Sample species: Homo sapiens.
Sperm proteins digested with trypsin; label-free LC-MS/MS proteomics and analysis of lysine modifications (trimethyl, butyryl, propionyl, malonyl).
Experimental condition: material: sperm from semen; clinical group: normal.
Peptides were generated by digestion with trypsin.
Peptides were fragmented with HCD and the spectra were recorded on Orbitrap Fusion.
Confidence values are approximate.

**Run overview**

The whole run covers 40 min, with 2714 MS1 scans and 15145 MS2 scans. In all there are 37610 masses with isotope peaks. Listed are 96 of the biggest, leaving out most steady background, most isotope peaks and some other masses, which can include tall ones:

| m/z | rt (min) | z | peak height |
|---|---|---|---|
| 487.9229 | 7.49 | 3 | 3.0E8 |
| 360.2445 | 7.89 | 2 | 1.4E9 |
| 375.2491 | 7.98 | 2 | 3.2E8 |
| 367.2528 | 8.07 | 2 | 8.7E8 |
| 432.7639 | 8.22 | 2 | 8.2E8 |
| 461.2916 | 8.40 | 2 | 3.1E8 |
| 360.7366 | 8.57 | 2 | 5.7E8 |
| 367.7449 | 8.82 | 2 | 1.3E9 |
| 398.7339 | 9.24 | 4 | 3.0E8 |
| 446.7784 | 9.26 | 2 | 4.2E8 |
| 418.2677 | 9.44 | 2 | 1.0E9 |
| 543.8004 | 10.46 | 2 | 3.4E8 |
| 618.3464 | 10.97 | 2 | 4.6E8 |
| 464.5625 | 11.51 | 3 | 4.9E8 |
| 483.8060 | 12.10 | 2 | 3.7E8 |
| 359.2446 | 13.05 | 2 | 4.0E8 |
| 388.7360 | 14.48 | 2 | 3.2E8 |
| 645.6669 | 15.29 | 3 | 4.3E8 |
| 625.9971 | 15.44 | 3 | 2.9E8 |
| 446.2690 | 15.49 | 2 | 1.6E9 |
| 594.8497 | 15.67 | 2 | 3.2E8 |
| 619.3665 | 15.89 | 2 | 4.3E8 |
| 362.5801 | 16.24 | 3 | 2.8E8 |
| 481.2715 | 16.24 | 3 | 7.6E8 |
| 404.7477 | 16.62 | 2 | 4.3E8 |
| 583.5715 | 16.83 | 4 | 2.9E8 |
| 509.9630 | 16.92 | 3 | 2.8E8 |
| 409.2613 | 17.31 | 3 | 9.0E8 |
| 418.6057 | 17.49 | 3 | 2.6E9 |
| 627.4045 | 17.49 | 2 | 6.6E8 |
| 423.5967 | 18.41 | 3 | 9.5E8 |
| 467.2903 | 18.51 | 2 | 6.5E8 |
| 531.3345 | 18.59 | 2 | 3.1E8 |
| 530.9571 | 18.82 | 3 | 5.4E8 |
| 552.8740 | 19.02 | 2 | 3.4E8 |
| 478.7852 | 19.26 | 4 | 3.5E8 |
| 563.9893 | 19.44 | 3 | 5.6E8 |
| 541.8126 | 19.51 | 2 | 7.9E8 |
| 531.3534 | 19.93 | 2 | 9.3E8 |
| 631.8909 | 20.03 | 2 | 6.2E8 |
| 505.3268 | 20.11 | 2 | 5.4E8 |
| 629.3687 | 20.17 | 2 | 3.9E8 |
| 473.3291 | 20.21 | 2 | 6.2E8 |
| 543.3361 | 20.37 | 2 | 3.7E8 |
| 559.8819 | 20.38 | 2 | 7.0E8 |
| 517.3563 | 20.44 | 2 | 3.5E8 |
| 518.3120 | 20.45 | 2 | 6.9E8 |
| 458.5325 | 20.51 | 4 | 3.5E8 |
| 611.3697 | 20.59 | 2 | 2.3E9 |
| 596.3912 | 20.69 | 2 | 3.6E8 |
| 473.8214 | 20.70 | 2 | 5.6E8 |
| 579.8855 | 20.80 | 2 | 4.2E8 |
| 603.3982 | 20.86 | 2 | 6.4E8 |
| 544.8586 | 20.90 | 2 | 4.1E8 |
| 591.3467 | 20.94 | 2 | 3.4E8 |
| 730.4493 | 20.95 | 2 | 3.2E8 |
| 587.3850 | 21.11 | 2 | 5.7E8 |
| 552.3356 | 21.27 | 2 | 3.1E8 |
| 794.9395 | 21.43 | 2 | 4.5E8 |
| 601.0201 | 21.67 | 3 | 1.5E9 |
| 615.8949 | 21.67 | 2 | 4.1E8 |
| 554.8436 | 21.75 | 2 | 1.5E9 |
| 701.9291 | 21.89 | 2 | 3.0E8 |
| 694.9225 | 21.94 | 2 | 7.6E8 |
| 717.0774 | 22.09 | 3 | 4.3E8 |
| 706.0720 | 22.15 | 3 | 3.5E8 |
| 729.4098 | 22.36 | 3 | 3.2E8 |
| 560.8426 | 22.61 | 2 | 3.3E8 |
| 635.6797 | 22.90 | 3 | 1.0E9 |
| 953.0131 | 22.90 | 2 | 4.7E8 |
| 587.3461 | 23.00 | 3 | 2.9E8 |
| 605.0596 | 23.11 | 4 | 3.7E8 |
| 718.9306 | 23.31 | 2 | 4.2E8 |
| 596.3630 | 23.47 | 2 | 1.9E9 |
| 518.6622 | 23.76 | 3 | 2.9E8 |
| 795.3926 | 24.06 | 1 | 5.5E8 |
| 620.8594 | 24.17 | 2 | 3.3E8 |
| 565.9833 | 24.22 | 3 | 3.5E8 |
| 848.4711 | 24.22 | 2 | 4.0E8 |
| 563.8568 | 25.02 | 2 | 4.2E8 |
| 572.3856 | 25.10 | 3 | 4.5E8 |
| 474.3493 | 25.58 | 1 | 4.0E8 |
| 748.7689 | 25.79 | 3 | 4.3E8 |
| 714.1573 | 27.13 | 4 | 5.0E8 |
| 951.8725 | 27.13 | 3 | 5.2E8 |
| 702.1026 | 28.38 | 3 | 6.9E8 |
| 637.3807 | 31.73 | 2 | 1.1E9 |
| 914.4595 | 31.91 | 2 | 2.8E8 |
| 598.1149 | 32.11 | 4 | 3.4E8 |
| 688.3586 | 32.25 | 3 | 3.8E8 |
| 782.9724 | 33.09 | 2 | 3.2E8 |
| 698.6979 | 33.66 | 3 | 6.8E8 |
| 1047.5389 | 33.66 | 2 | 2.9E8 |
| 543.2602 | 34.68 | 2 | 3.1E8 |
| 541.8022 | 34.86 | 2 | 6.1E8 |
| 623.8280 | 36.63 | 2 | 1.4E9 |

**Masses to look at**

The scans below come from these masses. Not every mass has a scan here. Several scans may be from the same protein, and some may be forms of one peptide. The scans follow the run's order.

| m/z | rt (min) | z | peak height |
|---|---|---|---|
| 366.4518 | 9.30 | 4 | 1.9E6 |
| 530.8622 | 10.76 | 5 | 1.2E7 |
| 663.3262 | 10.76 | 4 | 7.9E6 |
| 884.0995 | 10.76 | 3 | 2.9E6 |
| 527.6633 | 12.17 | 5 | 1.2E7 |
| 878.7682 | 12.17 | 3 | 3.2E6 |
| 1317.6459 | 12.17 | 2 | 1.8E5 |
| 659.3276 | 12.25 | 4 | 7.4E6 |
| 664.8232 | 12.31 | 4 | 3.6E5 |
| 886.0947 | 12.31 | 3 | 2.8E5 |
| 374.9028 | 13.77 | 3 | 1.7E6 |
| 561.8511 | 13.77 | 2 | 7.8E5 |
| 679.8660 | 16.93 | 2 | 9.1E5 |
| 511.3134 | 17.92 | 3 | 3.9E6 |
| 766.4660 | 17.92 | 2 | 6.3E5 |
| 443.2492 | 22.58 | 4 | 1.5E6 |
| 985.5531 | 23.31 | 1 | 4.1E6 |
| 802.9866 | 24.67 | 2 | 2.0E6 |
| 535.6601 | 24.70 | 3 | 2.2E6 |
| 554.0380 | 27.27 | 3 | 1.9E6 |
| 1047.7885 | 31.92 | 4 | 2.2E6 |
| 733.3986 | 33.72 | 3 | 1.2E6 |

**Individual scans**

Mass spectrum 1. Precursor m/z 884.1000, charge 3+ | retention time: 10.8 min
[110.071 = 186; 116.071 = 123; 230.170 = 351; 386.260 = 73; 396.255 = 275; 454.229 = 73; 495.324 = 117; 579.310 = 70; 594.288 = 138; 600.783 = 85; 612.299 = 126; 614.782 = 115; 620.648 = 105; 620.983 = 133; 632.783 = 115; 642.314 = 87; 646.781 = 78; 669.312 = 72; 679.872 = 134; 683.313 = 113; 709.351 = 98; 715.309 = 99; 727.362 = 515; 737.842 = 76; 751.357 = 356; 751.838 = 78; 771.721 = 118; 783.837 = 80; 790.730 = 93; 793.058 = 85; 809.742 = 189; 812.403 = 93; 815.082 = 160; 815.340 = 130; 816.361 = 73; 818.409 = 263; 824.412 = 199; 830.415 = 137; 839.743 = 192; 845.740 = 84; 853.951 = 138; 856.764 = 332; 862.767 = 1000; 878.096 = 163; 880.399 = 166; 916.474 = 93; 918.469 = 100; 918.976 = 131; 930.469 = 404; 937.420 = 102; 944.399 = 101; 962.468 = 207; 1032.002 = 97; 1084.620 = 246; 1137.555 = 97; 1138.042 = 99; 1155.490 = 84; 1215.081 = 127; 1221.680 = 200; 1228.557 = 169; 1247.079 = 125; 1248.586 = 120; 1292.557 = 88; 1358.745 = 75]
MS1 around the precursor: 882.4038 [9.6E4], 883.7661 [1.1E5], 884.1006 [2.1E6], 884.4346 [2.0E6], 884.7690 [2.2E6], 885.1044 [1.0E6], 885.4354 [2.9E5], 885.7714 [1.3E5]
Labelled peaks:
116.071	y1 +P
727.362	y8
1084.620	y9 +K(+229.16)
1221.680	y10 +H
1358.745	y11 +H
679.872	y11^2
853.951	y15^2
918.469	y16^2 +E
1137.555	y20^2
944.399	b6
1155.490	b9 +GPG
1292.557	b10 +H
646.781	b10^2
715.309	b11^2 +H
783.837	b12^2 +H
962.468	b13^2 +K(+229.16)
612.299	y7-H2O
709.351	y8-H2O
579.310	b3-CH4SO
751.357	b5-CH4SO
880.399	b6-CH4SO
937.420	b7-CH4SO
1228.557	b10-CH4SO
862.767	parent-CH4SO^3
878.096	parent-H2O^3
454.229	int(PGLGE)
110.071	imm(H)
230.170	intact tag
918.976	y16^2+i
ID: (+229.16)-M(+15.99)HEGDEGPGHHHK(+229.16)PGLGEGTP (0.90)

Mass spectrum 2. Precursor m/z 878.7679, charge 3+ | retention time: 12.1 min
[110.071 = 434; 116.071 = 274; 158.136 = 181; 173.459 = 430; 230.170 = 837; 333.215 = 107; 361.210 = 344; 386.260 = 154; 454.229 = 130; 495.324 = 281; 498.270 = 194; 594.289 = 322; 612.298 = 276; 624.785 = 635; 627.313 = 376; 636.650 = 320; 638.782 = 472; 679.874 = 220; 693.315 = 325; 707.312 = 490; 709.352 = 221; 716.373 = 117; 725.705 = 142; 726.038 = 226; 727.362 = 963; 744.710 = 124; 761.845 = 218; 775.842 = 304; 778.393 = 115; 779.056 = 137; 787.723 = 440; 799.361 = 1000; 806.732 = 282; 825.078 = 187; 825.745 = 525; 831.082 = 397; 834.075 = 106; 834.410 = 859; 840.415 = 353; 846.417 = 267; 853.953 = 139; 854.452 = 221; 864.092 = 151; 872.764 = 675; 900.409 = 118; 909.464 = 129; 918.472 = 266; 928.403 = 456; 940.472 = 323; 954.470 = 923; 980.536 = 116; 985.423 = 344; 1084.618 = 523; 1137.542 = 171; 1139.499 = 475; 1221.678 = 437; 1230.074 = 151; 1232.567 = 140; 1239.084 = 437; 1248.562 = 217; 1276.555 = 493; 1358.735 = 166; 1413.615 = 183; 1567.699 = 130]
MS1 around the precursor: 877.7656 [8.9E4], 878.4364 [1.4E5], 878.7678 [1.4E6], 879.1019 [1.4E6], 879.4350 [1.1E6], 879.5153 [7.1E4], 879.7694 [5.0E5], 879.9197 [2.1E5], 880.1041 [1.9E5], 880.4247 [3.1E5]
Against scan 1, this peptide measures about 16.00 Da lighter. Shared peaks include that scan's y8, y9, y10, y11, y11^2, y15^2, y16^2 and y20^2. Shifted by that mass, divided by the ion's charge: scan 1's b6 to 928.403, b9 to 1139.499, b10 to 1276.555, b10^2 to 638.782, b11^2 to 707.312.
Labelled peaks:
116.071	y1 +P
727.362	y8
1084.618	y9 +K(+229.16)
1221.678	y10 +H
1358.735	y11 +H
679.874	y11^2
853.953	y15^2
918.472	y16^2 +E
1137.542	y20^2
361.210	b1 +(+229.16)-M
498.270	b2 +H
627.313	b3 +E
799.361	b5 +GD
928.403	b6 +E
985.423	b7 +G
1139.499	b9 +PG
1276.555	b10 +H
638.782	b10^2
1413.615	b11 +H
707.312	b11^2
775.842	b12^2 +H
954.470	b13^2 +K(+229.16)
612.298	y7-H2O
709.352	y8-H2O
909.464	y16-H2O^2
333.215	a1
900.409	a6
1248.562	a10
872.764	parent-H2O^3
454.229	int(PGLGE)
495.324	int(HK(+229.16))
110.071	imm(H)
230.170	intact tag
854.452	y15^2+i
ID: (+229.16)-MHEGDEGPGHHHK(+229.16)PGLGEGTP (0.99)

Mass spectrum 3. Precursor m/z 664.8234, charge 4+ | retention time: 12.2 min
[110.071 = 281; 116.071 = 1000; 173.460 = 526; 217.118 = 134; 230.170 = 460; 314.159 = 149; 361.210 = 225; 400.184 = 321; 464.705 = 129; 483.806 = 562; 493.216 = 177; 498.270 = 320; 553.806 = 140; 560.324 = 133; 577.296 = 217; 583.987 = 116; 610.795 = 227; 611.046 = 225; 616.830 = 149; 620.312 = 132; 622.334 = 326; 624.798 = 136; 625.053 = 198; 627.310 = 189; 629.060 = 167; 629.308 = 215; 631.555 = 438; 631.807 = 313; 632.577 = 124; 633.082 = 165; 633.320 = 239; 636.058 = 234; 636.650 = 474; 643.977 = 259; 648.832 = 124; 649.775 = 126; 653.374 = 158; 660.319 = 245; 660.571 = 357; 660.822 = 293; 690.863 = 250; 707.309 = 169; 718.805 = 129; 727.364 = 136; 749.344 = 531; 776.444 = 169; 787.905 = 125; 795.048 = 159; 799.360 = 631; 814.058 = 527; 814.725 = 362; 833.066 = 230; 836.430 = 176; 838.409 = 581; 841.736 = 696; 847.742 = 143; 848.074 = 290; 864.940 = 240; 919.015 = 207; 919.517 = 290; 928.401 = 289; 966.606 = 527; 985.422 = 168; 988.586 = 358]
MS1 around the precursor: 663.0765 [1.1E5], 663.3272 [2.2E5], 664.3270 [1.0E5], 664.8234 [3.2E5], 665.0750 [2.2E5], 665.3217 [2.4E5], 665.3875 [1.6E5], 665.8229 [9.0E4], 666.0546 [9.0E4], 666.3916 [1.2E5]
Compared with scan 2, this peptide measures about 21.98 Da heavier. The peaks in common include scan 2's b1, b2, b3, b5, b6, b7, b11^2 and y1. Moved by the same mass, divided by the ion's charge: that scan's y8 to 749.344, y11^2 to 690.863, y15^2 to 864.940.
Labelled peaks:
116.071	y1 +P
217.118	y2 +T
749.344	y8
553.806	y9^2 +K(+229.16)
622.334	y10^2 +H
690.863	y11^2 +H
787.905	y13^2 +GH
836.430	y14^2 +P
864.940	y15^2 +G
361.210	b1 +(+229.16)-M
498.270	b2 +H
627.310	b3 +E
314.159	b3^2
799.360	b5 +GD
400.184	b5^2
928.401	b6 +E
464.705	b6^2
985.422	b7 +G
493.216	b7^2
707.309	b11^2
636.650	b13^3 +HK(+229.16)
795.048	b18^3
814.058	b19^3 +G
847.742	b20^3 +T
660.319	parent-H2O^4
660.571	parent-NH3^4
110.071	imm(H)
230.170	intact tag
660.822	parent-NH3^4+i
848.074	b20^3+i
ID: (+229.16)-MHEGDEGPGHHHK(+229.16)PGLGEGTP, carrying a sodium ion in place of a proton (+21.982 Da) at an undetermined site (0.90)

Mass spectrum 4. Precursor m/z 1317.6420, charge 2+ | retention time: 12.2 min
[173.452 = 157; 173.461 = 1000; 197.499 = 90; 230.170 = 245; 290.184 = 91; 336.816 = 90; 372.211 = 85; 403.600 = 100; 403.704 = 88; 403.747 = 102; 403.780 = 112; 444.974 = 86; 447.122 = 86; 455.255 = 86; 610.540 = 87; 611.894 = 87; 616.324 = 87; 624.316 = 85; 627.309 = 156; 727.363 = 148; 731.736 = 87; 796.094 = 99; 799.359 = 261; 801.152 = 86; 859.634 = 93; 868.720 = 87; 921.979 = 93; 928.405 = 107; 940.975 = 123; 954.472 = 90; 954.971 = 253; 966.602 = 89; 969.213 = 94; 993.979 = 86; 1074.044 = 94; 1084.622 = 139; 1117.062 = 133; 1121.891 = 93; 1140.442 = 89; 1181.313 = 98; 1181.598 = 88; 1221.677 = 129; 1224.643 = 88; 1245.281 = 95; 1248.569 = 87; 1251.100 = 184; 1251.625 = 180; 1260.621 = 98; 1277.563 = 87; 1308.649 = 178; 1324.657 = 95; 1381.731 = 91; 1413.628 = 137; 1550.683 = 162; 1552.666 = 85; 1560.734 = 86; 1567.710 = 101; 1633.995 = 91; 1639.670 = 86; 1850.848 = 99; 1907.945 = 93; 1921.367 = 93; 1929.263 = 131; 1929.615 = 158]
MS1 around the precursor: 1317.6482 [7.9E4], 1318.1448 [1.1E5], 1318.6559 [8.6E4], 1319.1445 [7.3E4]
Same neutral mass as scan 2, in a different charge state and at about the same time. The peaks in common include scan 2's b3, b5, b6, b11, b13^2, y8, y9 and y10.
Labelled peaks:
727.363	y8
1084.622	y9 +K(+229.16)
1221.677	y10 +H
627.309	b3 +(+229.16)-MHE
799.359	b5 +GD
928.405	b6 +E
1413.628	b11
1550.683	b12 +H
1907.945	b13 +K(+229.16)
954.472	b13^2
993.979	b14-H2O^2
1251.100	b20-H2O^2
1251.625	b20-NH3^2
1308.649	parent-H2O^2
230.170	intact tag
ID: (+229.16)-MHEGDEGPGHHHK(+229.16)PGLGEGTP (0.90)

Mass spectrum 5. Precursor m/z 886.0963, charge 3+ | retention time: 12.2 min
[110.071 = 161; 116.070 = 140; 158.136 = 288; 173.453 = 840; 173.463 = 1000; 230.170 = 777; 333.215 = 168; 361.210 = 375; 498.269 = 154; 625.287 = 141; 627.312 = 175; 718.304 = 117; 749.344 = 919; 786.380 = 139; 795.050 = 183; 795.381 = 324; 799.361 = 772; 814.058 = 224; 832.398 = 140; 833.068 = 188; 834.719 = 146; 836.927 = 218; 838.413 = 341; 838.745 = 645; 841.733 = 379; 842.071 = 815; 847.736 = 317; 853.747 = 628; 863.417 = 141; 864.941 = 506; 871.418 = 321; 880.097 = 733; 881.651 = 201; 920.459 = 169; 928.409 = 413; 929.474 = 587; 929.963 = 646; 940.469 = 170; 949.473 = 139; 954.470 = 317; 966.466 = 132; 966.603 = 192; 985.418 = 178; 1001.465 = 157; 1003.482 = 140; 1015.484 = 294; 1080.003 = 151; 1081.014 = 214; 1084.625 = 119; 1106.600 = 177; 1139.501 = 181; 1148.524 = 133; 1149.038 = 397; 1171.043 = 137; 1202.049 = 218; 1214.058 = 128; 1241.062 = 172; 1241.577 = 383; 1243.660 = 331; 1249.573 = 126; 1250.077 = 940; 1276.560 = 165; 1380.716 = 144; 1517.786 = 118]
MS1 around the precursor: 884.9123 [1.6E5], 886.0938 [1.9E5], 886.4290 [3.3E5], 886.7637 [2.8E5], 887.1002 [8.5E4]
Same neutral mass as scan 3, at another charge and at about the same time. Shared peaks include scan 3's b2, b3, b5, b6, b7, y1, y8 and y15^2.
Labelled peaks:
116.070	y1 +P
749.344	y8
1106.600	y9 +K(+229.16)
1243.660	y10 +H
1380.716	y11 +H
1517.786	y12 +H
864.941	y15^2 +GPG
1015.484	y18^2 +GDE
1080.003	y19^2 +E
1148.524	y20^2 +H
361.210	b1 +(+229.16)-M
498.269	b2 +H
627.312	b3 +E
799.361	b5 +GD
928.409	b6 +E
985.418	b7 +G
1139.501	b9 +PG
1276.560	b10 +H
954.470	b13^2 +HHK(+229.16)
920.459	y16-H2O^2
333.215	a1
880.097	parent-H2O^3
110.071	imm(H)
230.170	intact tag
ID: (+229.16)-MHEGDEGPGHHHK(+229.16)PGLGEGTP, carrying a sodium ion in place of a proton (+21.982 Da) at an undetermined site (0.90)

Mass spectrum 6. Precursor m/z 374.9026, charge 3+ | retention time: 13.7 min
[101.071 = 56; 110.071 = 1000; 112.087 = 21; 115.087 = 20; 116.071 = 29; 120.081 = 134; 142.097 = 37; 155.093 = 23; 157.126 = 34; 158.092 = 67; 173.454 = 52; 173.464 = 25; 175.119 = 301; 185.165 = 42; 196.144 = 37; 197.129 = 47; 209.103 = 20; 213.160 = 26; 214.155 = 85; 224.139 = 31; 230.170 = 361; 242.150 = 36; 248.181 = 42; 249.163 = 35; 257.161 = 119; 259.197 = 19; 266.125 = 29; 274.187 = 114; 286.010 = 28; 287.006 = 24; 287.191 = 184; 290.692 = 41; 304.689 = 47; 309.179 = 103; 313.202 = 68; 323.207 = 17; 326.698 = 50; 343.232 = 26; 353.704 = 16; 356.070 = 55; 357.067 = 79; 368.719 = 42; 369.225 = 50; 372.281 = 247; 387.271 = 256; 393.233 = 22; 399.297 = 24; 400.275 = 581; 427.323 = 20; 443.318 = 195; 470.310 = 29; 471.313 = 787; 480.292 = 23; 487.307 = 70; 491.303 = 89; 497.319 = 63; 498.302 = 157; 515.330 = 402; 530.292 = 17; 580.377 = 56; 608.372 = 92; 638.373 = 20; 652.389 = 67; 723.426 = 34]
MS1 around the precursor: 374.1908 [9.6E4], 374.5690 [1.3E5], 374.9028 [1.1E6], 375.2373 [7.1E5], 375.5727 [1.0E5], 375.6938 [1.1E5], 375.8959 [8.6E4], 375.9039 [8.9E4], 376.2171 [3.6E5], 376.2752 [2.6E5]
Labelled peaks:
175.119	y1 +R
274.187	y2 +V
387.271	y3 +I
515.330	y4 +Q
652.389	y5 +H
326.698	y5^2
723.426	y6 +A
287.191	b1 +(+229.16)-G
400.275	b2 +L
471.313	b3 +A
608.372	b4 +H
304.689	b4^2
368.719	b5^2 +Q
158.092	y1-NH3
257.161	y2-NH3
497.319	y4-H2O
498.302	y4-NH3
353.704	y6-NH3^2
259.197	a1
372.281	a2
443.318	a3
580.377	a4
369.225	parent-NH3^3
185.165	int(IV-CO)
209.103	int(AH)
213.160	int(IV)
214.155	int(QI-CO)
242.150	int(QI)
266.125	int(HQ)
101.071	imm(Q)
110.071	imm(H)
112.087	imm(R-NH3)
230.170	intact tag
ID: (+229.16)-GLAHQIVR (0.99)

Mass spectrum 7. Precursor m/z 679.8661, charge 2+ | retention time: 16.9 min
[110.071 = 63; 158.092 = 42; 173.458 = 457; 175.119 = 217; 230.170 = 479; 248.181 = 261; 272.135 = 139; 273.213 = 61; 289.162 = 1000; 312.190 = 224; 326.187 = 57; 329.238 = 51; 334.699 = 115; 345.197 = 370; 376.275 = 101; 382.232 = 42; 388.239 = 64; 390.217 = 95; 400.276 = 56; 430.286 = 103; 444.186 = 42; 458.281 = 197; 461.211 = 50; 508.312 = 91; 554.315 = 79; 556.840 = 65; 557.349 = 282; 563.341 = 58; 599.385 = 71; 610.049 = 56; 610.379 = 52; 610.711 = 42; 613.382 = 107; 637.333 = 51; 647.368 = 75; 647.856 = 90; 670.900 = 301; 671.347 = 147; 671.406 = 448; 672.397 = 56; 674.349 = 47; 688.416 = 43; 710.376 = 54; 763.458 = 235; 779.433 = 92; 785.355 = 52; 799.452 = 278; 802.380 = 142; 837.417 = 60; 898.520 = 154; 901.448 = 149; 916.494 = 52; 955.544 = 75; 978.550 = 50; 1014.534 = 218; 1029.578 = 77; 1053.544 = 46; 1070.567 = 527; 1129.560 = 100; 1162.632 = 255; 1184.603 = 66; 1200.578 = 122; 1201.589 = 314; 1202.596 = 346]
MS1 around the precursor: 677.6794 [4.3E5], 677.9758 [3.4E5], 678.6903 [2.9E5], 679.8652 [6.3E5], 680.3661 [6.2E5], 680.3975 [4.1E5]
Labelled peaks:
175.119	y1 +R
289.162	y2 +N
461.211	y4 +GD
802.380	y7 +NQV
901.448	y8 +V
1014.534	y9 +I
345.197	b1 +(+229.16)-D
458.281	b2 +I
557.349	b3 +V
799.452	b5 +NQ
898.520	b6 +V
955.544	b7 +G
1070.567	b8 +D
1184.603	b9 +N
158.092	y1-NH3
272.135	y2-NH3
444.186	y4-NH3
785.355	y7-NH3
1053.544	b8-NH3
430.286	a2
671.347	parent-NH3^2
230.170	intact tag
ID: (+229.16)-DIVNQVGDNR (0.99)

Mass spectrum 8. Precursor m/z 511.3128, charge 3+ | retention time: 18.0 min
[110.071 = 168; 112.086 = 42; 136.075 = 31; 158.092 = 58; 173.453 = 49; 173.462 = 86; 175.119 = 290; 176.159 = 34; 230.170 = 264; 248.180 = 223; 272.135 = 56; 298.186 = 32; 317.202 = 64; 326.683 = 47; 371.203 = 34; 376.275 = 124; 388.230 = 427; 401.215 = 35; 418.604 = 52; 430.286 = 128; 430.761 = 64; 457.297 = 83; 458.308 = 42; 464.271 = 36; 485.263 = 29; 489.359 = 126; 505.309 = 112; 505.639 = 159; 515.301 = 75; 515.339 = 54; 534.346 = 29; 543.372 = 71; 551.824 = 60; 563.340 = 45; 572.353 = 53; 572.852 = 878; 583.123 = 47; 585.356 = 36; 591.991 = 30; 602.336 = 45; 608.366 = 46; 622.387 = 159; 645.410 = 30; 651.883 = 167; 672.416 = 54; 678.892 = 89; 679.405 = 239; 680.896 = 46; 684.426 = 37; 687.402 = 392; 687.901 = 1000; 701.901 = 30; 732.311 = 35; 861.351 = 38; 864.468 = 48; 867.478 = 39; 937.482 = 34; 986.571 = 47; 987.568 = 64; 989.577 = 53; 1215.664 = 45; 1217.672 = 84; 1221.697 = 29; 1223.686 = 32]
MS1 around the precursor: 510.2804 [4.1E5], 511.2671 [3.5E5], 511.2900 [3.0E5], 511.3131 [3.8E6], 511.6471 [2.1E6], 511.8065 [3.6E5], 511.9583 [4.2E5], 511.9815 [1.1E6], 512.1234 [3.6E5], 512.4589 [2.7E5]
Labelled peaks:
175.119	y1 +R
388.230	y3 +VN
430.761	y5^2 +K(+229.16)D
551.824	y7^2 +IE
608.366	y8^2 +L
317.202	b1 +(+229.16)-S
430.286	b2 +L
543.372	b3 +I
672.416	b4 +E
515.339	b5^2 +K(+229.16)
572.852	b6^2 +D
622.387	b7^2 +V
679.405	b8^2 +N
158.092	y1-NH3
272.135	y2-NH3
371.203	y3-NH3
505.309	parent-H2O^3
505.639	parent-NH3^3
602.336	int(EK(+229.16)D)
112.086	imm(R-NH3)
230.170	intact tag
ID: (+229.16)-SLIEK(+229.16)DVNR (0.99)

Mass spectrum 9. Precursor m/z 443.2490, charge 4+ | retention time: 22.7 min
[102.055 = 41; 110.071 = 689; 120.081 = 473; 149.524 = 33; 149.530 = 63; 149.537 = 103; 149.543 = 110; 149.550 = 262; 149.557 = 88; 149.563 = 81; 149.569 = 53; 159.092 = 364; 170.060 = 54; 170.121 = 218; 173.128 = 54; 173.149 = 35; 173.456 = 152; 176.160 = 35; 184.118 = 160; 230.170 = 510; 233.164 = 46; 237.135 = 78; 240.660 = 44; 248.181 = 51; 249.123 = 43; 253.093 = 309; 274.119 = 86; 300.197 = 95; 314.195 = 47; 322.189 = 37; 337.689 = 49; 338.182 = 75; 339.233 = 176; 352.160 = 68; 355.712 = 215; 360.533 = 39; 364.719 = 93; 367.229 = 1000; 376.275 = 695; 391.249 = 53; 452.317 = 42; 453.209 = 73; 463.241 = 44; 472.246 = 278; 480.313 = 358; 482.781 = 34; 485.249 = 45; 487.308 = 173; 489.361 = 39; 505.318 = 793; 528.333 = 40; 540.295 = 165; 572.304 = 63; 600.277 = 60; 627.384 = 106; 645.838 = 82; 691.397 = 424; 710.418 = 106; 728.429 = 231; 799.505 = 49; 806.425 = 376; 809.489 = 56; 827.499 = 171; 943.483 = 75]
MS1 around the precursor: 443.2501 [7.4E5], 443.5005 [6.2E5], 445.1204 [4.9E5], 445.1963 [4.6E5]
Labelled peaks:
376.275	y1 +K(+229.16)
505.318	y2 +E
691.397	y3 +W
806.425	y4 +D
943.483	y5 +H
472.246	y5^2
572.304	y7^2 +TV
645.838	y8^2 +F
367.229	b1 +(+229.16)-H
184.118	b1^2
480.313	b2 +L
240.660	b2^2
627.384	b3 +F
314.195	b3^2
728.429	b4 +T
364.719	b4^2
827.499	b5 +V
482.781	b6^2 +H
322.189	b6^3
540.295	b7^2 +D
360.533	b7^3
487.308	y2-H2O
337.689	y3-NH3^2
463.241	y5-H2O^2
710.418	b4-H2O
355.712	b4-H2O^2
809.489	b5-H2O
339.233	a1
452.317	a2
799.505	a5
237.135	int(VH)
249.123	int(FT)
253.093	int(HD)
338.182	int(TVH)
352.160	int(VHD)
453.209	int(TVHD)
485.249	int(FTVH)
102.055	imm(E)
110.071	imm(H)
120.081	imm(F)
159.092	imm(W)
230.170	intact tag
ID: (+229.16)-HLFTVHDWEK(+229.16) (0.99)

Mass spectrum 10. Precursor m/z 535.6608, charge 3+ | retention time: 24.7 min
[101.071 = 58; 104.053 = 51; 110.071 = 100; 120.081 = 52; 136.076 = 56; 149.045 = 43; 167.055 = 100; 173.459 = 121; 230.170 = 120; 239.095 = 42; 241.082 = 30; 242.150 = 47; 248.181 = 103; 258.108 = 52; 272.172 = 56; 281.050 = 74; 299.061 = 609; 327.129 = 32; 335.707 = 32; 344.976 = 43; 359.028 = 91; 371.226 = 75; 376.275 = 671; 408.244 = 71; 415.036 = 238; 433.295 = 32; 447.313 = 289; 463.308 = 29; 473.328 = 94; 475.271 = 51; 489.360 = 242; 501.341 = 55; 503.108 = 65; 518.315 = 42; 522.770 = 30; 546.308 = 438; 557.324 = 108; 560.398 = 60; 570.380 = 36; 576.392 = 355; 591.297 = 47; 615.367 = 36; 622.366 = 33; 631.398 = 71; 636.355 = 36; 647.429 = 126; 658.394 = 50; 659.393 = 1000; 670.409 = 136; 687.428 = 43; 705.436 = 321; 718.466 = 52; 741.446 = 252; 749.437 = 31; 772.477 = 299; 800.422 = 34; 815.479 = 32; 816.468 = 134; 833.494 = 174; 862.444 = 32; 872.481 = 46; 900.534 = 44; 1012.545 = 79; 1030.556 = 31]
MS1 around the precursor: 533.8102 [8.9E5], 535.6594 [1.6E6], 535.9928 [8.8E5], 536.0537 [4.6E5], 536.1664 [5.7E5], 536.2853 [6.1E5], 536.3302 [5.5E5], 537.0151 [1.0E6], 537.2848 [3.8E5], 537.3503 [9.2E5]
Labelled peaks:
376.275	y1 +K(+229.16)
489.360	y2 +L
576.392	y3 +S
705.436	y4 +E
833.494	y5 +Q
475.271	b3 +(+229.16)-ASS
546.308	b4 +A
659.393	b5 +L
772.477	b6 +I
900.534	b7 +Q
687.428	y4-H2O
815.479	y5-H2O
816.468	y5-NH3
408.244	y5-H2O^2
1012.545	b8-NH3
518.315	a4
631.398	a5
242.150	int(IQ)
258.108	int(QE)
101.071	imm(Q)
230.170	intact tag
ID: (+229.16)-ASSALIQESLK(+229.16) (0.99)

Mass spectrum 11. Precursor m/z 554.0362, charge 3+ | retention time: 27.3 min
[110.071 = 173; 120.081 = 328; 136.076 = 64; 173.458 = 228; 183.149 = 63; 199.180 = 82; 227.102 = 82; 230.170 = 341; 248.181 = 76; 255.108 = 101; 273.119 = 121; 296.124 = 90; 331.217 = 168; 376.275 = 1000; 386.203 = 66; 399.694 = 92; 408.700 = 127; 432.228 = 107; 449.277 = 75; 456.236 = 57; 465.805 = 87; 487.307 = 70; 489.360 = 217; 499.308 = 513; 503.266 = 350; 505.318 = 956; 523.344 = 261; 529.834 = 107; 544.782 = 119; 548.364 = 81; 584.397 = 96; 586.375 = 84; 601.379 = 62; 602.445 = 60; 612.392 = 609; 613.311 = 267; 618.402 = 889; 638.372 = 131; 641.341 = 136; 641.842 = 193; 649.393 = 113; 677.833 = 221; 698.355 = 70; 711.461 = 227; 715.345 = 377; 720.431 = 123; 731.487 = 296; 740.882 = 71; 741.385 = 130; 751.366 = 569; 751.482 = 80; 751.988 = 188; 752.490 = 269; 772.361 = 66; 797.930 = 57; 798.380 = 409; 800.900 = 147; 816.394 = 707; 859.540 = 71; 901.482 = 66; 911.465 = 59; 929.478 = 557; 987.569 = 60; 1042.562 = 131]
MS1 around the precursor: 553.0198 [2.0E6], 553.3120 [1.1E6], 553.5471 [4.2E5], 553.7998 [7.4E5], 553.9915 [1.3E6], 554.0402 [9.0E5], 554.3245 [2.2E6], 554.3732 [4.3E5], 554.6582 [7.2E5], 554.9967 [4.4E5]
Labelled peaks:
376.275	y1 +K(+229.16)
489.360	y2 +L
602.445	y3 +L
859.540	y5 +EQ
465.805	b4^2
529.834	b5^2 +Q
586.375	b6^2 +L
548.364	parent-NH3^3
230.170	intact tag
ID: (+229.16)-K(+229.16)TLEQLLK(+229.16) (0.90)

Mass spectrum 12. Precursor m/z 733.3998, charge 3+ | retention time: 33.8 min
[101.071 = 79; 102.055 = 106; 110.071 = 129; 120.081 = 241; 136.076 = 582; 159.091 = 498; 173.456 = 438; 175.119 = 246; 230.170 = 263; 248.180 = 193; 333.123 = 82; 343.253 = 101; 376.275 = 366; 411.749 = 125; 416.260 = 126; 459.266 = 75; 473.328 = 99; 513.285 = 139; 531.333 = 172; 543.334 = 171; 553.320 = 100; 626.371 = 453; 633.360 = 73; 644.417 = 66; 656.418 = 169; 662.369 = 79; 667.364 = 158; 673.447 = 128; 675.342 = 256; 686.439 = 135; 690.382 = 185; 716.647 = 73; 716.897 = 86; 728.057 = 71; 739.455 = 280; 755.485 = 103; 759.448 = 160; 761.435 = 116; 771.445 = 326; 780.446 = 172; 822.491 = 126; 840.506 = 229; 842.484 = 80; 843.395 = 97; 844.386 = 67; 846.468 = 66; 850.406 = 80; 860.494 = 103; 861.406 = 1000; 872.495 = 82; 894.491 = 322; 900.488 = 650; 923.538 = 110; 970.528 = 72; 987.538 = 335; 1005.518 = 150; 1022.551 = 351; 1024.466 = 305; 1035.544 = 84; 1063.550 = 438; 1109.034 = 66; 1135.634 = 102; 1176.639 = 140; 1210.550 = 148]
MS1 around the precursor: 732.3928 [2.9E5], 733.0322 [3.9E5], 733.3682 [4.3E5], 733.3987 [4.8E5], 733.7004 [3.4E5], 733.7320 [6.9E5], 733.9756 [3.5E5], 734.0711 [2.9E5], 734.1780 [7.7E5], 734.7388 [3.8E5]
Labelled peaks:
175.119	y1 +R
416.260	y3 +IQ
553.320	y4 +H
667.364	y5 +N
780.446	y6 +L
894.491	y7 +N
1022.551	y8 +Q
1135.634	y9 +L
343.253	b1 +(+229.16)-L
543.334	b3 +AE
656.418	b4 +L
771.445	b5 +D
900.488	b6 +E
1063.550	b7 +Y
1176.639	b8 +L
1005.518	y8-NH3
872.495	a6
101.071	imm(Q)
102.055	imm(E)
110.071	imm(H)
136.076	imm(Y)
230.170	intact tag
ID: (+229.16)-LAELDEYLQNLNHIQR (0.99)

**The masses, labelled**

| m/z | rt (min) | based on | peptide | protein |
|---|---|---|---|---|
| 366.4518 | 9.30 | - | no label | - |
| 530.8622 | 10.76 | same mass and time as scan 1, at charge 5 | (+229.16)-M(+15.99)HEGDEGPGHHHK(+229.16)PGLGEGTP | S100A9 |
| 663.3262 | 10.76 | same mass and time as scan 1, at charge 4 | (+229.16)-M(+15.99)HEGDEGPGHHHK(+229.16)PGLGEGTP | S100A9 |
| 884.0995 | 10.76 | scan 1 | (+229.16)-M(+15.99)HEGDEGPGHHHK(+229.16)PGLGEGTP | S100A9 |
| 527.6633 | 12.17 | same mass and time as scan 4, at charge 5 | (+229.16)-MHEGDEGPGHHHK(+229.16)PGLGEGTP | S100A9 |
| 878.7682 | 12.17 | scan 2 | (+229.16)-MHEGDEGPGHHHK(+229.16)PGLGEGTP | S100A9 |
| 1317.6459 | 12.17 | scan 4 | (+229.16)-MHEGDEGPGHHHK(+229.16)PGLGEGTP | S100A9 |
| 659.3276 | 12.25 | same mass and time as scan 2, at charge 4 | (+229.16)-MHEGDEGPGHHHK(+229.16)PGLGEGTP | S100A9 |
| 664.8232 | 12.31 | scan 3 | (+229.16)-MHEGDEGPGHHHK(+229.16)PGLGEGTP plus a sodium ion in place of a proton (+21.982 Da), site not determined | S100A9 |
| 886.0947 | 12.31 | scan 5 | (+229.16)-MHEGDEGPGHHHK(+229.16)PGLGEGTP + a sodium ion in place of a proton (+21.982 Da) (site open) | S100A9 |
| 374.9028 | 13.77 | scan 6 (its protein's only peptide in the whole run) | (+229.16)-GLAHQIVR | C19orf81 (rests on one peptide) |
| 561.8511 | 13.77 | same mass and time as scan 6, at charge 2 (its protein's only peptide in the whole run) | (+229.16)-GLAHQIVR | C19orf81 (rests on one peptide) |
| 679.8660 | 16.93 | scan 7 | (+229.16)-DIVNQVGDNR | DYNC2H1 |
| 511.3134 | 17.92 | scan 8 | (+229.16)-SLIEK(+229.16)DVNR | TBC1D15 |
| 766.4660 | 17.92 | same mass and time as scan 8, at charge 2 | (+229.16)-SLIEK(+229.16)DVNR | TBC1D15 |
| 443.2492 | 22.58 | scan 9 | (+229.16)-HLFTVHDWEK(+229.16) | DYNC2H1 |
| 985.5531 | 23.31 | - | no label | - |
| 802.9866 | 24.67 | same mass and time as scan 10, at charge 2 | (+229.16)-ASSALIQESLK(+229.16) | DYNC2H1 |
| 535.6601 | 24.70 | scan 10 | (+229.16)-ASSALIQESLK(+229.16) | DYNC2H1 |
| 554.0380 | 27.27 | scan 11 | (+229.16)-K(+229.16)TLEQLLK(+229.16) | DYNC2H1 |
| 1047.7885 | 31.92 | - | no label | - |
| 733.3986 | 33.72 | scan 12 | (+229.16)-LAELDEYLQNLNHIQR | DYNC2H1 |

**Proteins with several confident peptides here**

- Scans 7, 9, 10, 11 and 12: 5 peptides of Cytoplasmic dynein 2 heavy chain 1 (DYNC2H1, Q8NCM8). These scans cover residues 875-884, 1297-1306, 1332-1347, 1509-1516 and 3466-3476 of its 4307 residues.